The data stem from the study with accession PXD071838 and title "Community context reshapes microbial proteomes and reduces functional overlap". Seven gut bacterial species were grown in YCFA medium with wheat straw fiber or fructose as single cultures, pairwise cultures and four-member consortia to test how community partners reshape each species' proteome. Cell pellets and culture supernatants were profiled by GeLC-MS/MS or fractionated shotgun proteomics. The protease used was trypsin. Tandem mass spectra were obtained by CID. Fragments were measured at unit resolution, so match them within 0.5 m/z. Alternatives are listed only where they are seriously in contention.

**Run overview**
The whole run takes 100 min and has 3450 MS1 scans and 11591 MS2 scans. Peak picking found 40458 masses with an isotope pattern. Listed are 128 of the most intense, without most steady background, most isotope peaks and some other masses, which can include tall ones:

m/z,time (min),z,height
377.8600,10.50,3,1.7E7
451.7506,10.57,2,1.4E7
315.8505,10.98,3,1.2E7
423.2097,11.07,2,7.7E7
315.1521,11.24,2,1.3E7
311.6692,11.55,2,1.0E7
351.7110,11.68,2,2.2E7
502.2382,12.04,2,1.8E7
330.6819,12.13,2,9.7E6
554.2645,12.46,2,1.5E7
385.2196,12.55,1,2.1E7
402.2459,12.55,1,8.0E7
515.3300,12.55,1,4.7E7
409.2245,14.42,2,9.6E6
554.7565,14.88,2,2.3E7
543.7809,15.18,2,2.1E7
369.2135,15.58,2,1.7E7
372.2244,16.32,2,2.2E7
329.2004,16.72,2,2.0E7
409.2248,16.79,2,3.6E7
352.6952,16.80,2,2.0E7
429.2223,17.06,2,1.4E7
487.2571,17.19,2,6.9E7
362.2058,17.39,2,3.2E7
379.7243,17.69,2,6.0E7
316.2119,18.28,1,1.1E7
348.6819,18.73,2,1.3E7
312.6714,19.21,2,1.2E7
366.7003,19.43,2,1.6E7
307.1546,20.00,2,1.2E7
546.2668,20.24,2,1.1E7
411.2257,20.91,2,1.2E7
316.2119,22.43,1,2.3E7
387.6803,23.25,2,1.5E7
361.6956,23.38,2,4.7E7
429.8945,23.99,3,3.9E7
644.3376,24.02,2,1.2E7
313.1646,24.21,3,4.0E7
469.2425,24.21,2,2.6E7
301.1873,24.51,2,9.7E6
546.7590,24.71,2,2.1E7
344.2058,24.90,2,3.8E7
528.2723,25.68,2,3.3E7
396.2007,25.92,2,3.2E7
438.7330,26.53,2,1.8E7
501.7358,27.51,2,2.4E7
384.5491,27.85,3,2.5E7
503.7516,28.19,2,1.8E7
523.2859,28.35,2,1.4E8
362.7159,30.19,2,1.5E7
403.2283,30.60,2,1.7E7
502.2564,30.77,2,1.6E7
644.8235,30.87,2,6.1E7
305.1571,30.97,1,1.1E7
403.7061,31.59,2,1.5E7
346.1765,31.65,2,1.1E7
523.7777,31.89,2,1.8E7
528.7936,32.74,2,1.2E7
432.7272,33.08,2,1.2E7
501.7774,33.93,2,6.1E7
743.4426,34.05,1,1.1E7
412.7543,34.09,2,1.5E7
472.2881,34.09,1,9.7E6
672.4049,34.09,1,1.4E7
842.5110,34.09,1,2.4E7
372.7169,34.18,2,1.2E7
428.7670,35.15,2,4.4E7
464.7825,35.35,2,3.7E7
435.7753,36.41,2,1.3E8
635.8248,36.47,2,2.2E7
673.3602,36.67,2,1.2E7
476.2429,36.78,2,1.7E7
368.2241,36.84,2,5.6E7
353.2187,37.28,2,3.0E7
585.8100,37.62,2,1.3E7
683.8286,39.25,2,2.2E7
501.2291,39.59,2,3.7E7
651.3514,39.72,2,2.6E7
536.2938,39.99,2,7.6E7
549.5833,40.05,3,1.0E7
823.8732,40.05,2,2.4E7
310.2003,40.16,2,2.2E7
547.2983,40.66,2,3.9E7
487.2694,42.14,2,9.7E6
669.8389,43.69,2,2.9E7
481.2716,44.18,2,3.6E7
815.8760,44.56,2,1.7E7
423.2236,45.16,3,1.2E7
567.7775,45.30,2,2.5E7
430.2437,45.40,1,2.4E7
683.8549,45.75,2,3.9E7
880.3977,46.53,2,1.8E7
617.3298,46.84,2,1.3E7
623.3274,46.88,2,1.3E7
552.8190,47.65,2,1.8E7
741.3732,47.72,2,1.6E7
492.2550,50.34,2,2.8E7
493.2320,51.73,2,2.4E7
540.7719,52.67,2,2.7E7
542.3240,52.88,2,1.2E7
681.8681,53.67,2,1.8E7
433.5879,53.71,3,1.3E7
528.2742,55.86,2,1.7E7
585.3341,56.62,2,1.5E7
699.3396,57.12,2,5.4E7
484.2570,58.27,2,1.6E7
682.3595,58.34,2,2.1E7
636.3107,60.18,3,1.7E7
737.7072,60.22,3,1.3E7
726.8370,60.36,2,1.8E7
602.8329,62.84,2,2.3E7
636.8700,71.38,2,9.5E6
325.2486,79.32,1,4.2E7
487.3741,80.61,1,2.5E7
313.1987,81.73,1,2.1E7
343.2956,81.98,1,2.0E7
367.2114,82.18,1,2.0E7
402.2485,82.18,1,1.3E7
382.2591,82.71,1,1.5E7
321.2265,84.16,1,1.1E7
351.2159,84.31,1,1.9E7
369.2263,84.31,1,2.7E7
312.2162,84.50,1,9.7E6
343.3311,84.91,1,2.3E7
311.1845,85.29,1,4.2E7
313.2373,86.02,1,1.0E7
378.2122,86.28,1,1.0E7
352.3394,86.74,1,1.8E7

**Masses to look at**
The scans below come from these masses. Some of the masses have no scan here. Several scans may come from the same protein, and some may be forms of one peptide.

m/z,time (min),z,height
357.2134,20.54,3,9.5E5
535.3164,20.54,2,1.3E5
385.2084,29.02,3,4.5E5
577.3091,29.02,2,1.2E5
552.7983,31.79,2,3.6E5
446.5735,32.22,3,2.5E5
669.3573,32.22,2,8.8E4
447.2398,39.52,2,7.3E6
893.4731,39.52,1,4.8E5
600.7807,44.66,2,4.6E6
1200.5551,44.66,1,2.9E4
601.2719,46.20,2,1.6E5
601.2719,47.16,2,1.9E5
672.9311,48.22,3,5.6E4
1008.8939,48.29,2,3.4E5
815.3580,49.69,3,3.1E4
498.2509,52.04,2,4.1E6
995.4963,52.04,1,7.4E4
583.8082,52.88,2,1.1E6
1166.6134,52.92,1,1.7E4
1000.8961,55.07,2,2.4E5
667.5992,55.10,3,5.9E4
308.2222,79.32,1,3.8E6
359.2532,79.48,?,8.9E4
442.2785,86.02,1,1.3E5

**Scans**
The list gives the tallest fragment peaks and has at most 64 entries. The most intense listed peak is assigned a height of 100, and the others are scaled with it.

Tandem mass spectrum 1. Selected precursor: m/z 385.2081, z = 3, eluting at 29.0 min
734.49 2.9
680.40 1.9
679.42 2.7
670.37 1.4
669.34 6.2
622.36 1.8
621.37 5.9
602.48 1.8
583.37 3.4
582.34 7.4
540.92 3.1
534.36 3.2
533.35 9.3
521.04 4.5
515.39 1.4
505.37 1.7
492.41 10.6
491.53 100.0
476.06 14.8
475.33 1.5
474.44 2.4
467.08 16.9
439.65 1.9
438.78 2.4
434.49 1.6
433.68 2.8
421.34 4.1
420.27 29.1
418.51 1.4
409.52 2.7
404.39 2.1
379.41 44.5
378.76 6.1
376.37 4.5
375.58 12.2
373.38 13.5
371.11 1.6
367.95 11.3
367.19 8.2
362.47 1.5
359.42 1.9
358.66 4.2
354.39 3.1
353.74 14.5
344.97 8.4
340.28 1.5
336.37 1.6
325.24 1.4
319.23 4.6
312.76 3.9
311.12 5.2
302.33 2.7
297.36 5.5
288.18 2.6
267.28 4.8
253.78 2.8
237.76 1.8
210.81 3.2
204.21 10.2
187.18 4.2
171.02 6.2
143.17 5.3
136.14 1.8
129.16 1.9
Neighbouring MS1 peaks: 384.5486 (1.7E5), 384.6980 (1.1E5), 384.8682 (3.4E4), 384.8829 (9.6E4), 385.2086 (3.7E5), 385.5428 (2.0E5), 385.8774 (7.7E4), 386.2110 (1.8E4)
Putative peptide: LKEYSLTDGK
Match confidence: very strong
Annotation: 204.21 y2, 319.23 y3, 420.27 y4, 533.35 y5, 267.28 y5^2, 521.04 y9^2, 621.37 b5, 734.49 b6, 367.95 b6^2, 476.06 b8^2, 187.18 y2-NH3, 467.08 b8-H2O^2, 379.41 precursor-H2O^3, 421.34 y4 iso1, 622.36 b5 iso1

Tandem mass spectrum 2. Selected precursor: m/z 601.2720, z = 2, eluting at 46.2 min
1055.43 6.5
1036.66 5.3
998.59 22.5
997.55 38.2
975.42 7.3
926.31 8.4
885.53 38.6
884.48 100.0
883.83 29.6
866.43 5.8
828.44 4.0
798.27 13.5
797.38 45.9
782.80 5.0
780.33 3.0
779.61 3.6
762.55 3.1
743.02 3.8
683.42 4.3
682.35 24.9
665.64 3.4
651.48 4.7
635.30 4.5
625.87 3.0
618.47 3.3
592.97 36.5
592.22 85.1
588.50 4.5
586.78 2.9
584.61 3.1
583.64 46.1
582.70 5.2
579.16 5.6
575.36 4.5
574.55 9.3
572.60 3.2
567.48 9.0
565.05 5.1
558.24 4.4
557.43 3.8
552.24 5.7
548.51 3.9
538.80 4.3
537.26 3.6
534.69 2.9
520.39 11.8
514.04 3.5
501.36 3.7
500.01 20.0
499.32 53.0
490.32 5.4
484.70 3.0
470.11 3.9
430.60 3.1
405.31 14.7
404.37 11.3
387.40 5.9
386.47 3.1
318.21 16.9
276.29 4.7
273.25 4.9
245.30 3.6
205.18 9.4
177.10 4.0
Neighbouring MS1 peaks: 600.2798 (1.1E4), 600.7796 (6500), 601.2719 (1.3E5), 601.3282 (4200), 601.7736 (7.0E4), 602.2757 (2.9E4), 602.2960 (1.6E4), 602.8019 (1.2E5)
Putative peptide: GFLSDDYQQ[Deamidated]K
Match confidence: very strong
Annotation: 276.29 y2, 404.37 y3, 567.48 y4, 682.35 y5, 797.38 y6, 884.48 y7, 997.55 y8, 499.32 y8^2, 205.18 b2, 318.21 b3, 405.31 b4, 520.39 b5, 635.30 b6, 926.31 b8, 1055.43 b9, 866.43 y7-H2O, 177.10 a2, 592.22 precursor-H2O^2, 683.42 y5 iso1, 885.53 y7 iso1, 998.59 y8 iso1

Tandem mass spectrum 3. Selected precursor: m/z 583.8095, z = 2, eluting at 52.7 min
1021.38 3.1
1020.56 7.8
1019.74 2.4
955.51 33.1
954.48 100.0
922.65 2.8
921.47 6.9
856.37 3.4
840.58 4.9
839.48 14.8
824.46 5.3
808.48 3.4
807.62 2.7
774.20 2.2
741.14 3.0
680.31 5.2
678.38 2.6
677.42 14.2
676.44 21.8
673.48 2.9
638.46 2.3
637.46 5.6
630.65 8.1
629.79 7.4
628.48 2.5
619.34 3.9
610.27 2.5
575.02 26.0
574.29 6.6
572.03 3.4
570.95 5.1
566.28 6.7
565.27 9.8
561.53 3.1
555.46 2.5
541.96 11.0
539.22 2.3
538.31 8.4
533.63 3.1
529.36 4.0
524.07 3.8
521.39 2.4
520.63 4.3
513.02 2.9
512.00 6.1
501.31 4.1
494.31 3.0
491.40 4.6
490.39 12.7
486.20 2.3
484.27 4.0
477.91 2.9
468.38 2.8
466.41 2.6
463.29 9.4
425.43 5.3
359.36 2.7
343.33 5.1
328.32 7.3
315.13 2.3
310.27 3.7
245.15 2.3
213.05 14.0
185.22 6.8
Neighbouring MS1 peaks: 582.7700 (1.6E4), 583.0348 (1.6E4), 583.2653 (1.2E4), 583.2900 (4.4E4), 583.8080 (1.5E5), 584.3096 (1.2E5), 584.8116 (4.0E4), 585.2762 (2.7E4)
Putative peptide: LVDYGEFPVK
Match confidence: very strong
Annotation: 343.33 y3, 490.39 y4, 619.34 y5, 676.44 y6, 839.48 y7, 954.48 y8, 213.05 b2, 328.32 b3, 824.46 b7, 921.47 b8, 1020.56 b9, 185.22 a2, 463.29 a4, 575.02 precursor-H2O^2, 840.58 y7 iso1, 922.65 b8 iso1, 955.51 y8 iso1, 1021.38 b9 iso1

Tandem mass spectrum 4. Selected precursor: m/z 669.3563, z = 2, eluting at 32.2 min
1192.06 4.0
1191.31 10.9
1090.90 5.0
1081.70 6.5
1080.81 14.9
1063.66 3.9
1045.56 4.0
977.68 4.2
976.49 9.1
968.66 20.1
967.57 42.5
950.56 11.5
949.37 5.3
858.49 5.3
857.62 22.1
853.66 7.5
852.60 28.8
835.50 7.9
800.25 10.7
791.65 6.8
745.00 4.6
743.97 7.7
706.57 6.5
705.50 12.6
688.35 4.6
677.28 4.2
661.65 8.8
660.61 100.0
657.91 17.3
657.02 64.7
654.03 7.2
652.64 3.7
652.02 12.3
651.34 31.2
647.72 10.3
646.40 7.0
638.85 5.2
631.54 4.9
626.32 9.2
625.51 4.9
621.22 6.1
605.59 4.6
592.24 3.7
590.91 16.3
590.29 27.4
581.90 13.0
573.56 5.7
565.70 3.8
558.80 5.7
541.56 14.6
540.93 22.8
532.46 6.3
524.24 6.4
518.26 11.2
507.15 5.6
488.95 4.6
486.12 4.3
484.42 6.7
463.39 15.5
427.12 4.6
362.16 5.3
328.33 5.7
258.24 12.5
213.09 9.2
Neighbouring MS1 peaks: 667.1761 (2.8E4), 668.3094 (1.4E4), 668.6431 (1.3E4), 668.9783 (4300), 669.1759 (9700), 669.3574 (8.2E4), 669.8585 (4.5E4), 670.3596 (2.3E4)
Putative peptide: SAVIDFNKTNTK
Match confidence: very strong
Annotation: 362.16 y3, 463.39 y4, 705.50 y6, 852.60 y7, 967.57 y8, 484.42 y8^2, 1080.81 y9, 540.93 y9^2, 590.29 y10^2, 626.32 y11^2, 258.24 b3, 976.49 b9, 573.56 y5-H2O, 835.50 y7-NH3, 950.56 y8-NH3, 1063.66 y9-NH3, 857.62 b8-H2O, 660.61 precursor-H2O^2, 706.57 y6 iso1, 853.66 y7 iso1, 968.66 y8 iso1, 977.68 b9 iso1, 1081.70 y9 iso1

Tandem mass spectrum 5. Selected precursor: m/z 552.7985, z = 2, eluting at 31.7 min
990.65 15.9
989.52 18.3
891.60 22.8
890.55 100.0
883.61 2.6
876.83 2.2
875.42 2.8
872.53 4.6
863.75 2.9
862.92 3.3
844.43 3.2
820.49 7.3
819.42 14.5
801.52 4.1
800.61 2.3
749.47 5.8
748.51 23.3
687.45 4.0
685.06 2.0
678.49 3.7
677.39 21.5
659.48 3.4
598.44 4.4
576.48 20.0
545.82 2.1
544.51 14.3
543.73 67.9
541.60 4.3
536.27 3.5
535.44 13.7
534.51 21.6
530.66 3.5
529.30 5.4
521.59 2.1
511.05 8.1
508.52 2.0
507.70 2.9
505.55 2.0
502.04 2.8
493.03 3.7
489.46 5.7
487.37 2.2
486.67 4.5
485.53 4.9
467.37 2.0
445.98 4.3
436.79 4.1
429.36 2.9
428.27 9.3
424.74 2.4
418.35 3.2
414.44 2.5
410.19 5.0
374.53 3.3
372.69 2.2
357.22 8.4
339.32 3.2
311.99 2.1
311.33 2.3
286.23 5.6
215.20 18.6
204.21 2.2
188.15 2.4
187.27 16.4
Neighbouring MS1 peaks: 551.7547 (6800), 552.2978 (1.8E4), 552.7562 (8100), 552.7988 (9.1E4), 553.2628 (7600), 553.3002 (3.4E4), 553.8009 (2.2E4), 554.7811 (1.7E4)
Putative peptide: TIAAATSDLGGK
Match confidence: very strong
Annotation: 204.21 y2, 489.46 y5, 576.48 y6, 677.39 y7, 748.51 y8, 819.42 y9, 890.55 y10, 215.20 b2, 286.23 b3, 357.22 b4, 428.27 b5, 529.30 b6, 844.43 b9, 659.48 y7-H2O, 801.52 y9-H2O, 872.53 y10-H2O, 598.44 b7-H2O, 187.27 a2, 543.73 precursor-H2O^2, 429.36 b5 iso1, 678.49 y7 iso1, 749.47 y8 iso1, 820.49 y9 iso1, 891.60 y10 iso1

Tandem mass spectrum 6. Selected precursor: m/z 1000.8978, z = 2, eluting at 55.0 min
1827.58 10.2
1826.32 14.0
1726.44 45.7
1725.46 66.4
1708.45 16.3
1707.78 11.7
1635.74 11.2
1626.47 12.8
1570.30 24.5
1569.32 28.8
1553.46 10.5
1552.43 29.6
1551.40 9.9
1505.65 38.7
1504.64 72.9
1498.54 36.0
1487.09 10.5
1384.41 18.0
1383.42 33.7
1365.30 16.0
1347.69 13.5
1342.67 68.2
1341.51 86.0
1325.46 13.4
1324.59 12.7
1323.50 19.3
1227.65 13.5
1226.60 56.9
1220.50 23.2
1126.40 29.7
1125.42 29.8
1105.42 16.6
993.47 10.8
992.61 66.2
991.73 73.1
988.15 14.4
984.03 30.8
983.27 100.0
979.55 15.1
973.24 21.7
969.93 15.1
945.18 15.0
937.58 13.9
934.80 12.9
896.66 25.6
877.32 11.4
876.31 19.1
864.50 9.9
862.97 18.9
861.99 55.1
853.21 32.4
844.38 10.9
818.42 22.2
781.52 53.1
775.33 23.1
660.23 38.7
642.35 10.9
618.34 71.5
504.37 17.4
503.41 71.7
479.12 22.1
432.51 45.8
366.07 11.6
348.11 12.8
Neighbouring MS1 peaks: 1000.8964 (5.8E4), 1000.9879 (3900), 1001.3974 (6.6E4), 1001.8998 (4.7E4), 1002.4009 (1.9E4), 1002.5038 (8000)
Putative peptide: DYSMYDTDNDYDAGVTR
Match confidence: very strong
Annotation: 432.51 y4, 503.41 y5, 618.34 y6, 781.52 y7, 896.66 y8, 1125.42 y10, 1226.60 y11, 1341.51 y12, 1504.64 y13, 1635.74 y14, 818.42 y14^2, 861.99 y15^2, 366.07 b3, 660.23 b5, 775.33 b6, 876.31 b7, 1105.42 b9, 1220.50 b10, 1383.42 b11, 1498.54 b12, 1569.32 b13, 1626.47 b14, 1725.46 b15, 1323.50 y12-H2O, 348.11 b3-H2O, 479.12 b4-H2O, 642.35 b5-H2O, 973.24 b8-H2O, 1551.40 b13-H2O, 1552.43 b13-NH3, 991.73 precursor-H2O^2, 504.37 y5 iso1, 877.32 b7 iso1, 1227.65 y11 iso1, 1324.59 y12-H2O iso1, 1342.67 y12 iso1, 1384.41 b11 iso1, 1505.65 y13 iso1, 1553.46 b13-NH3 iso1, 1570.30 b13 iso1, 1726.44 b15 iso1

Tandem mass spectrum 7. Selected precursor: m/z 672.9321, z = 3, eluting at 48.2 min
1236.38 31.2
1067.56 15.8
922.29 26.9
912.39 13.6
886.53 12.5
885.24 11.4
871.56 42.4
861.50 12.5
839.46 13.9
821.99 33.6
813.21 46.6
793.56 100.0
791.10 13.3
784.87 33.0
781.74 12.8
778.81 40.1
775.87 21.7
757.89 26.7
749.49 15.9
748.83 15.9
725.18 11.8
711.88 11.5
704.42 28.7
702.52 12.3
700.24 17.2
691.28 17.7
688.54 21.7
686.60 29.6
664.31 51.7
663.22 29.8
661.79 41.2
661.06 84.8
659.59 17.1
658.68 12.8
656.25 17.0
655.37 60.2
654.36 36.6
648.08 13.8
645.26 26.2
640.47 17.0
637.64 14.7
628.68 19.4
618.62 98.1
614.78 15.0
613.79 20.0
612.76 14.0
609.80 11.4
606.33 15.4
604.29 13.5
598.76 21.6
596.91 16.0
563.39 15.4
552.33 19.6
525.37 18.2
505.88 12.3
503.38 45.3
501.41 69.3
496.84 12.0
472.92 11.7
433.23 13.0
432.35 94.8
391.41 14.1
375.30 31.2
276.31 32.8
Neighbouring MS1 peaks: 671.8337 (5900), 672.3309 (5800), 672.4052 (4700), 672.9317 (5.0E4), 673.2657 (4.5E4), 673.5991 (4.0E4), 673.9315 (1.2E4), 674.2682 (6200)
Against scan 6, this peptide measures about 15.99 Da heavier. The peaks in common include scan 6's y4 and y5. Moved by the same mass: that scan's b10 to 1236.38.
Putative peptide: DYSM[Oxidation]YDTDNDYDAGVTR
Match confidence: very strong
Annotation: 276.31 y2, 375.30 y3, 432.35 y4, 503.38 y5, 391.41 y7^2, 505.88 y9^2, 563.39 y10^2, 613.79 y11^2, 1236.38 b10, 700.24 b11^2, 757.89 b12^2, 793.56 b13^2, 821.99 b14^2, 871.56 b15^2, 552.33 b9-H2O^2, 609.80 b10-H2O^2, 691.28 b11-H2O^2, 748.83 b12-H2O^2, 618.62 b10^2 or y6, 433.23 y4 iso1

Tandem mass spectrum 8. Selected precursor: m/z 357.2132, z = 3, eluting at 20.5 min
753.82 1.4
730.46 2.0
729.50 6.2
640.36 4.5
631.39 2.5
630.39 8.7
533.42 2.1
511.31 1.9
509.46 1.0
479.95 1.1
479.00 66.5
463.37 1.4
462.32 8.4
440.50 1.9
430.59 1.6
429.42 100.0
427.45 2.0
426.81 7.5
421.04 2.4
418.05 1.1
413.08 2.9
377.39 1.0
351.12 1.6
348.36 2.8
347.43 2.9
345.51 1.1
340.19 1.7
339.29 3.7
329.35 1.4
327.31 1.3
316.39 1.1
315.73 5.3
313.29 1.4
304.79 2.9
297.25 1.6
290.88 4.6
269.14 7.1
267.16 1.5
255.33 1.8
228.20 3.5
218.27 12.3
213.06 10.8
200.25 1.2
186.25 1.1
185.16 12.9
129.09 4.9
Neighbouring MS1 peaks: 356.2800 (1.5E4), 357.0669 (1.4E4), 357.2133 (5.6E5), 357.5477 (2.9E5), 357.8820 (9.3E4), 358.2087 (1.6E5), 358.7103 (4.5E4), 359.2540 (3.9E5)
Putative peptide: IVKVPADEAK
Match confidence: very strong
Annotation: 218.27 y2, 347.43 y3, 462.32 y4, 533.42 y5, 630.39 y6, 315.73 y6^2, 729.50 y7, 429.42 y8^2, 479.00 y9^2, 304.79 b6^2, 426.81 b8^2, 185.16 a2, 463.37 y4 iso1, 631.39 y6 iso1, 730.46 y7 iso1

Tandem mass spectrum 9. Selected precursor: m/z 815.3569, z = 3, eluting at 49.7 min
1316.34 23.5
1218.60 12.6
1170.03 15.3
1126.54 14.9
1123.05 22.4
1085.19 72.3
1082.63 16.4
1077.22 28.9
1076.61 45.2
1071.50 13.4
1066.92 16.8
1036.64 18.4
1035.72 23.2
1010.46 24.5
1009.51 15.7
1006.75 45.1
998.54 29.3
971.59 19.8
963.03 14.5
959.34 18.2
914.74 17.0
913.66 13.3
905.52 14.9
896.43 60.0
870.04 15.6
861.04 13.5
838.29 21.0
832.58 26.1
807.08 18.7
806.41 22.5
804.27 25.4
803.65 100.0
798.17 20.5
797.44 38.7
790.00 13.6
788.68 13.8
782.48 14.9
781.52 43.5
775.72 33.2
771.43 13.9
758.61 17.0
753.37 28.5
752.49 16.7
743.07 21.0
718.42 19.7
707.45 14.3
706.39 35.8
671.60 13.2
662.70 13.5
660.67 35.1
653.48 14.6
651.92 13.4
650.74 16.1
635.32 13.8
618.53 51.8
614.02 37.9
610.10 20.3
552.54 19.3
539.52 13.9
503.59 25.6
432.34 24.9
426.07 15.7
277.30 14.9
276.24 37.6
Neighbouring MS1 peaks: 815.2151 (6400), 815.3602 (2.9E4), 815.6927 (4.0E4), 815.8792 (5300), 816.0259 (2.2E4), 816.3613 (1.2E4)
Against scan 7, this peptide measures about 427.27 Da heavier. Recurring here: scan 7's y2, y4, y5 and y11^2. Moved by the same mass, divided by the ion's charge: scan 7's b12^2 to 971.59 (b16^2 here), b13^2 to 1006.75 (b17^2 here), b14^2 to 1035.72 (b18^2 here), b15^2 to 1085.19 (b19^2 here).
Putative peptide: ISVKDYSM[Oxidation]YDTDNDYDAGVTR
Match confidence: very strong
Annotation: 276.24 y2, 432.34 y4, 503.59 y5, 618.53 y6, 781.52 y7, 896.43 y8, 1010.46 y9, 614.02 y11^2, 671.60 y12^2, 870.04 y15^2, 706.39 b6, 552.54 b9^2, 1218.60 b10, 610.10 b10^2, 660.67 b11^2, 832.58 b14^2, 971.59 b16^2, 1006.75 b17^2, 1035.72 b18^2, 1085.19 b19^2, 1126.54 b20-H2O^2, 707.45 b6 iso1, 782.48 y7 iso1

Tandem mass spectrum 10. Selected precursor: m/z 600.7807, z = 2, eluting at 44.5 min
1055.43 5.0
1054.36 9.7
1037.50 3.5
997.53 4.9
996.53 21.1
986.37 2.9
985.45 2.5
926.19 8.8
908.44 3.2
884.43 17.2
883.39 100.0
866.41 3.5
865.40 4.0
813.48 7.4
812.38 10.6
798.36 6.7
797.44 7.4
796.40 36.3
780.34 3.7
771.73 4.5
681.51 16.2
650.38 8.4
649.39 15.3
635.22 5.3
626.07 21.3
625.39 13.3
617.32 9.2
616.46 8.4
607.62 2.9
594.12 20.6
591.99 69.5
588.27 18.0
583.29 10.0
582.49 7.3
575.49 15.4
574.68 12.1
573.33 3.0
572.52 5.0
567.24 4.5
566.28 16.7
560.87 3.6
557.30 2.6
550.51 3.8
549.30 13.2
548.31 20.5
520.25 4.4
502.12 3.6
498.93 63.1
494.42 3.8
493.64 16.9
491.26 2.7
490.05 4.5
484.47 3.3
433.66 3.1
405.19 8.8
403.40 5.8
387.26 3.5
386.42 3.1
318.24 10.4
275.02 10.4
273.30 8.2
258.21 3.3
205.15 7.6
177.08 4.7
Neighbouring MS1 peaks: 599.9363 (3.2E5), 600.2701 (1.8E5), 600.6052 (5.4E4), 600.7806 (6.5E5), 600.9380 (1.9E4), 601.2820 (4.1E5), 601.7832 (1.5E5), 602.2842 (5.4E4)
Against scan 2, the neutral mass is about 0.98 Da lighter. The peaks in common include scan 2's b2, b3, b4, b5, b6, b8 and y8^2.
Putative peptide: GFLSDDYQQK
Match confidence: very strong
Annotation: 275.02 y2, 403.40 y3, 566.28 y4, 681.51 y5, 796.40 y6, 883.39 y7, 996.53 y8, 498.93 y8^2, 572.52 y9^2, 205.15 b2, 318.24 b3, 405.19 b4, 520.25 b5, 635.22 b6, 926.19 b8, 1054.36 b9, 258.21 y2-NH3, 548.31 y4-H2O, 865.40 y7-H2O, 387.26 b4-H2O, 502.12 b5-H2O, 617.32 b6-H2O, 780.34 b7-H2O, 908.44 b8-H2O, 1037.50 b9-NH3, 177.08 a2, 591.99 precursor-H2O^2, 567.24 y4 iso1, 797.44 y6 iso1, 884.43 y7 iso1, 997.53 y8 iso1, 1055.43 b9 iso1

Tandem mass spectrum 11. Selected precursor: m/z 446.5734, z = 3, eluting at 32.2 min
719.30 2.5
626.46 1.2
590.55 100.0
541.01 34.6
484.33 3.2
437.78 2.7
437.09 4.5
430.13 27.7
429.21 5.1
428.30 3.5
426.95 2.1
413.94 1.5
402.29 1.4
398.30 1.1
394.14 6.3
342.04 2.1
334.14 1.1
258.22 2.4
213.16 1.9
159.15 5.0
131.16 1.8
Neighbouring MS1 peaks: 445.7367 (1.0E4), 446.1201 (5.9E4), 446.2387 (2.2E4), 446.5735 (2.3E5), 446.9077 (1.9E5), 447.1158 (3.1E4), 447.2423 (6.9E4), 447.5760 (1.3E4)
The same neutral mass as scan 4, in a different charge state and at about the same time. Recurring here: that scan's b3, y8^2, y9^2 and y10^2.
Putative peptide: SAVIDFNKTNTK
Match confidence: strong
Annotation: 426.95 y7^2, 484.33 y8^2, 541.01 y9^2, 590.55 y10^2, 394.14 y10^3, 159.15 b2, 258.22 b3, 429.21 b8-H2O^2, 430.13 b8-NH3^2

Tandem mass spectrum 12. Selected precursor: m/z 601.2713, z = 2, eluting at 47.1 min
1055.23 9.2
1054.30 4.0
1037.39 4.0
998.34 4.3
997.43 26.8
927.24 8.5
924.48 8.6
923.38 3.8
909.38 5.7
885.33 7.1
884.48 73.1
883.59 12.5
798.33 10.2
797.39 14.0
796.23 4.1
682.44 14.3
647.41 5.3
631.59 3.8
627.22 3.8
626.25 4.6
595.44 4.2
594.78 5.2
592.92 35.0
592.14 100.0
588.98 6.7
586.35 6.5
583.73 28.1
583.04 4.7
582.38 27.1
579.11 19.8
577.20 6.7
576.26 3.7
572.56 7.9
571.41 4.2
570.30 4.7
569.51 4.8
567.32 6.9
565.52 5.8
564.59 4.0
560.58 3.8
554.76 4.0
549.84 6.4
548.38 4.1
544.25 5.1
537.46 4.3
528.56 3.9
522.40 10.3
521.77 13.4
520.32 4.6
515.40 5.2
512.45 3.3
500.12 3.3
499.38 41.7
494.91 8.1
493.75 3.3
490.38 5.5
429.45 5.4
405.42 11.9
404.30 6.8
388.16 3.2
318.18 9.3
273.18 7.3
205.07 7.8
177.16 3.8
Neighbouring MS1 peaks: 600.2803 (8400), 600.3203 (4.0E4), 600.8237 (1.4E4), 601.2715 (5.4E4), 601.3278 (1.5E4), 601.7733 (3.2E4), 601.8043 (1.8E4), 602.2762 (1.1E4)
Same precursor as scan 2. A modification may sit on another residue here, which would move the fragments between the two sites. Recurring here: scan 2's b9, y3, y4, y5, y6, y7, y8 and y8^2.
Putative peptide: GFLSDDYQ[Deamidated]QK
Match confidence: moderate
Competing matches: GFLSDDYQQ[Deamidated]K (very weak)
Same sequence; the site is what is uncertain.
Annotation for the first candidate: 404.30 y3, 567.32 y4, 682.44 y5, 797.39 y6, 884.48 y7, 997.43 y8, 499.38 y8^2, 205.07 b2, 318.18 b3, 405.42 b4, 520.32 b5, 927.24 b8, 1055.23 b9, 909.38 b8-H2O, 1037.39 b9-H2O, 177.16 a2, 592.14 precursor-H2O^2, 885.33 y7 iso1, 998.34 y8 iso1

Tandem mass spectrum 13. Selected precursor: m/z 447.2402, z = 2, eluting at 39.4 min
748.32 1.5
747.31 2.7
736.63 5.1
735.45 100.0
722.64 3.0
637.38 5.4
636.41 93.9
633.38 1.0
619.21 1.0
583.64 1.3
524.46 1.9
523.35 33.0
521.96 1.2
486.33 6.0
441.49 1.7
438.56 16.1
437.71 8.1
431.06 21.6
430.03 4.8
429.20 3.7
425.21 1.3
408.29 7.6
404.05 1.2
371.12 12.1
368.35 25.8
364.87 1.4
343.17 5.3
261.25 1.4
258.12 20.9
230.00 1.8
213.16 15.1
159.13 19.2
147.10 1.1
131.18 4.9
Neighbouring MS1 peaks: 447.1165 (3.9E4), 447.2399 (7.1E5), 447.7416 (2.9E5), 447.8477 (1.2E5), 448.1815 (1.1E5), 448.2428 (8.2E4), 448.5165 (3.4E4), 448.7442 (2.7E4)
Relative to scan 4, the neutral mass is about 444.23 Da lighter. Shared peaks include that scan's b3. Shifted by that mass, divided by the ion's charge: that scan's y6 to 261.25 (y2 here), y7 to 408.29 (y3 here), y8 to 523.35 (y4 here), y9 to 636.41 (y5 here), y10^2 to 368.35 (y6^2 here).
Putative peptide: SAVIDFNK
Match confidence: very strong
Annotation: 261.25 y2, 408.29 y3, 523.35 y4, 636.41 y5, 735.45 y6, 368.35 y6^2, 159.13 b2, 258.12 b3, 371.12 b4, 486.33 b5, 633.38 b6, 747.31 b7, 131.18 a2, 438.56 precursor-H2O^2, 524.46 y4 iso1, 637.38 y5 iso1, 736.63 y6 iso1, 748.32 b7 iso1

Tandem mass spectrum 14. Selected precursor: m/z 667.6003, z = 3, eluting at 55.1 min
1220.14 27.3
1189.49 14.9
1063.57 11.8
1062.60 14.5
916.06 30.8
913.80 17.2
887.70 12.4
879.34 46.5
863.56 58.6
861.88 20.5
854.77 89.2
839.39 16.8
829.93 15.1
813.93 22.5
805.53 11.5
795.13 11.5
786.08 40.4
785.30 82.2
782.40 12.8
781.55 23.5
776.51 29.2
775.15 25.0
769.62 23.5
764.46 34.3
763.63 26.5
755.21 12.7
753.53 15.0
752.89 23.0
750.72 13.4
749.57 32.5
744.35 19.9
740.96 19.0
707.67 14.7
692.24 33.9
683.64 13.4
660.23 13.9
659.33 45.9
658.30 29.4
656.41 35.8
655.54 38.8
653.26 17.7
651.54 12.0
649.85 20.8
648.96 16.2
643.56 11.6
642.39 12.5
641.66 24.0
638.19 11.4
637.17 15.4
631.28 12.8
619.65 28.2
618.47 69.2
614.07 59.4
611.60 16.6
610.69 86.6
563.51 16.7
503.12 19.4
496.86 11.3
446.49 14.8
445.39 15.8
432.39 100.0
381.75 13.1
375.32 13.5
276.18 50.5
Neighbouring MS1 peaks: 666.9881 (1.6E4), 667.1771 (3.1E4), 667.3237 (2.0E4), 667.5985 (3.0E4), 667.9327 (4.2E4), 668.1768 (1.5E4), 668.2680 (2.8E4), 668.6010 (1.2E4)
Same neutral mass as scan 6, at another charge and at about the same time. The peaks in common include scan 6's b6, y4, y5, y6, y7 and y15^2.
Putative peptide: DYSMYDTDNDYDAGVTR
Match confidence: very strong
Annotation: 276.18 y2, 375.32 y3, 432.39 y4, 503.12 y5, 618.47 y6, 781.55 y7, 563.51 y10^2, 614.07 y11^2, 752.89 y13^2, 861.88 y15^2, 775.15 b6, 610.69 b10^2, 692.24 b11^2, 749.57 b12^2, 785.30 b13^2, 813.93 b14^2, 863.56 b15^2, 913.80 b16^2, 740.96 b12-H2O^2, 776.51 b13-H2O^2, 619.65 y6 iso1, 782.40 y7 iso1

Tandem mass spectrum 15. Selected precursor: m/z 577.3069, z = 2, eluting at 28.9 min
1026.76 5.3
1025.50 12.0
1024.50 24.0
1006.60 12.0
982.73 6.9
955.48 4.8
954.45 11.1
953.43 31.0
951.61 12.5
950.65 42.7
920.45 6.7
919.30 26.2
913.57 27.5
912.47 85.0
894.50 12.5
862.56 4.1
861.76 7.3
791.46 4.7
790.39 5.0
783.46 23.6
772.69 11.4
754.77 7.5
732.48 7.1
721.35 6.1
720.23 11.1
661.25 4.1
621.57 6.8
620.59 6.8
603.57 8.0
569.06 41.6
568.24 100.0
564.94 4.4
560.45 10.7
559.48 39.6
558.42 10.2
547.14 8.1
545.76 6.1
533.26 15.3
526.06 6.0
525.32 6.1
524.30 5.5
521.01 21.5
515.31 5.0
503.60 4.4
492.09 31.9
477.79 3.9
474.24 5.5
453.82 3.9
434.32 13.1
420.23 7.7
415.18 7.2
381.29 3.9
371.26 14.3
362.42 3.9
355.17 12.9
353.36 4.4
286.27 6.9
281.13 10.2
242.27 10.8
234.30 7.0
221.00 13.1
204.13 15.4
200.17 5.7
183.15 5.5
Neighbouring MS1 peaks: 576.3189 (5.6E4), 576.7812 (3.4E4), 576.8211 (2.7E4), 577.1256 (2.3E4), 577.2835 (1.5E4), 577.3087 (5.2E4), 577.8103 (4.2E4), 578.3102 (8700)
The same neutral mass as scan 1, in a different charge state and at about the same time. Recurring here: scan 1's y2, y4, y5 and y9^2.
Putative peptide: LKEYSLTDGK
Match confidence: very strong
Annotation: 204.13 y2, 420.23 y4, 533.26 y5, 783.46 y7, 912.47 y8, 521.01 y9^2, 242.27 b2, 371.26 b3, 950.65 b8, 515.31 y5-H2O, 894.50 y8-H2O, 353.36 b3-H2O, 568.24 precursor-H2O^2, 913.57 y8 iso1, 951.61 b8 iso1

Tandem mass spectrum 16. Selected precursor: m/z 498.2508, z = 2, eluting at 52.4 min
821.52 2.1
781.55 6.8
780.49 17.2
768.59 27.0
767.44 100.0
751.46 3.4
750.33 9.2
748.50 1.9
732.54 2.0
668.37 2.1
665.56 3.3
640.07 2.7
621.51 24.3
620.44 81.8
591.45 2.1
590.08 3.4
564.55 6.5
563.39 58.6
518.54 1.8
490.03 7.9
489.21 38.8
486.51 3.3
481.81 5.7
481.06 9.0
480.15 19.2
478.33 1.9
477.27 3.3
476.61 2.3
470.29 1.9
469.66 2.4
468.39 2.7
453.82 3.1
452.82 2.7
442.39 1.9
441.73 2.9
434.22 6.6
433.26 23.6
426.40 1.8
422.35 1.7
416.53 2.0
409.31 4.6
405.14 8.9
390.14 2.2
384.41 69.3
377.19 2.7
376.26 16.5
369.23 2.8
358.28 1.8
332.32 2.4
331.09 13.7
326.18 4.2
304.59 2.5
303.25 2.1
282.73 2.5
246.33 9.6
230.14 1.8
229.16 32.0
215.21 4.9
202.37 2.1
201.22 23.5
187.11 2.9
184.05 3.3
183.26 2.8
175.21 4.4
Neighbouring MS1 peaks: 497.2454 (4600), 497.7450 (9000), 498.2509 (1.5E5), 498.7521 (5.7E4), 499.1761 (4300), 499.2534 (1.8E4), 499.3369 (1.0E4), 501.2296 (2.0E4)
Putative peptide: DLFGPGYAR
Match confidence: very strong
Annotation: 175.21 y1, 246.33 y2, 409.31 y3, 563.39 y5, 620.44 y6, 767.44 y7, 384.41 y7^2, 229.16 b2, 376.26 b3, 433.26 b4, 750.33 b7, 821.52 b8, 358.28 b3-H2O, 201.22 a2, 489.21 precursor-H2O^2, 377.19 b3 iso1, 434.22 b4 iso1, 564.55 y5 iso1, 621.51 y6 iso1, 751.46 b7 iso1, 768.59 y7 iso1

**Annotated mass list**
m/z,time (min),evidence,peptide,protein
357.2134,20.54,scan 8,IVKVPADEAK,"ABC-type glycerol-3-phosphate transport system, substrate-binding protein (A0A1M5T5D0)"
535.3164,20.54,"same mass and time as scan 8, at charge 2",IVKVPADEAK,"ABC-type glycerol-3-phosphate transport system, substrate-binding protein (A0A1M5T5D0)"
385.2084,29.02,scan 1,LKEYSLTDGK,"ABC-type glycerol-3-phosphate transport system, substrate-binding protein (A0A1M5T5D0)"
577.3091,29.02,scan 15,LKEYSLTDGK,"ABC-type glycerol-3-phosphate transport system, substrate-binding protein (A0A1M5T5D0)"
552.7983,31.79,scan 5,TIAAATSDLGGK,"ABC-type glycerol-3-phosphate transport system, substrate-binding protein (A0A1M5T5D0)"
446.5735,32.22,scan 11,SAVIDFNKTNTK,"ABC-type glycerol-3-phosphate transport system, substrate-binding protein (A0A1M5T5D0)"
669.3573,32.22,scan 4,SAVIDFNKTNTK,"ABC-type glycerol-3-phosphate transport system, substrate-binding protein (A0A1M5T5D0)"
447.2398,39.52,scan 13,SAVIDFNK,"ABC-type glycerol-3-phosphate transport system, substrate-binding protein (A0A1M5T5D0)"
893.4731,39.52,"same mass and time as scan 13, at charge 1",SAVIDFNK,"ABC-type glycerol-3-phosphate transport system, substrate-binding protein (A0A1M5T5D0)"
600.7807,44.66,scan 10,GFLSDDYQQK,"ABC-type glycerol-3-phosphate transport system, substrate-binding protein (A0A1M5T5D0)"
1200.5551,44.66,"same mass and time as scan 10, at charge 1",GFLSDDYQQK,"ABC-type glycerol-3-phosphate transport system, substrate-binding protein (A0A1M5T5D0)"
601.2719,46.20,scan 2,GFLSDDYQQ[Deamidated]K,"ABC-type glycerol-3-phosphate transport system, substrate-binding protein (A0A1M5T5D0)"
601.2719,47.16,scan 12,GFLSDDYQ[Deamidated]QK (site uncertain),"ABC-type glycerol-3-phosphate transport system, substrate-binding protein (A0A1M5T5D0)"
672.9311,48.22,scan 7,DYSM[Oxidation]YDTDNDYDAGVTR,"ABC-type glycerol-3-phosphate transport system, substrate-binding protein (A0A1M5T5D0)"
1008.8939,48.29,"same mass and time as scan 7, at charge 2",DYSM[Oxidation]YDTDNDYDAGVTR,"ABC-type glycerol-3-phosphate transport system, substrate-binding protein (A0A1M5T5D0)"
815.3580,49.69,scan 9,ISVKDYSM[Oxidation]YDTDNDYDAGVTR,"ABC-type glycerol-3-phosphate transport system, substrate-binding protein (A0A1M5T5D0)"
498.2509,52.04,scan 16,DLFGPGYAR,"ABC-type glycerol-3-phosphate transport system, substrate-binding protein (A0A1M5T5D0)"
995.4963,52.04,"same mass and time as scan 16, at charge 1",DLFGPGYAR,"ABC-type glycerol-3-phosphate transport system, substrate-binding protein (A0A1M5T5D0)"
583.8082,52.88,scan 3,LVDYGEFPVK,"ABC-type glycerol-3-phosphate transport system, substrate-binding protein (A0A1M5T5D0)"
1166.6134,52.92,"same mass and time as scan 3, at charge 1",LVDYGEFPVK,"ABC-type glycerol-3-phosphate transport system, substrate-binding protein (A0A1M5T5D0)"
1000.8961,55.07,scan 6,DYSMYDTDNDYDAGVTR,"ABC-type glycerol-3-phosphate transport system, substrate-binding protein (A0A1M5T5D0)"
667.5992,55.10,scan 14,DYSMYDTDNDYDAGVTR,"ABC-type glycerol-3-phosphate transport system, substrate-binding protein (A0A1M5T5D0)"
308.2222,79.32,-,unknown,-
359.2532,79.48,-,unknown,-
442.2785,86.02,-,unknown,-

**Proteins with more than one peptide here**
- Scans 1, 2, 3, 4, 5, 6, 7, 8, 9, 10, 11, 12, 13, 14, 15 and 16: 10 peptides of ABC-type glycerol-3-phosphate transport system, substrate-binding protein (SAMN02745229_00490, A0A1M5T5D0, Butyrivibrio fibrisolvens). These scans cover residues 232-241, 328-337, 355-366, 369-389, 463-474, 495-503 and 629-648 of its 753 residues.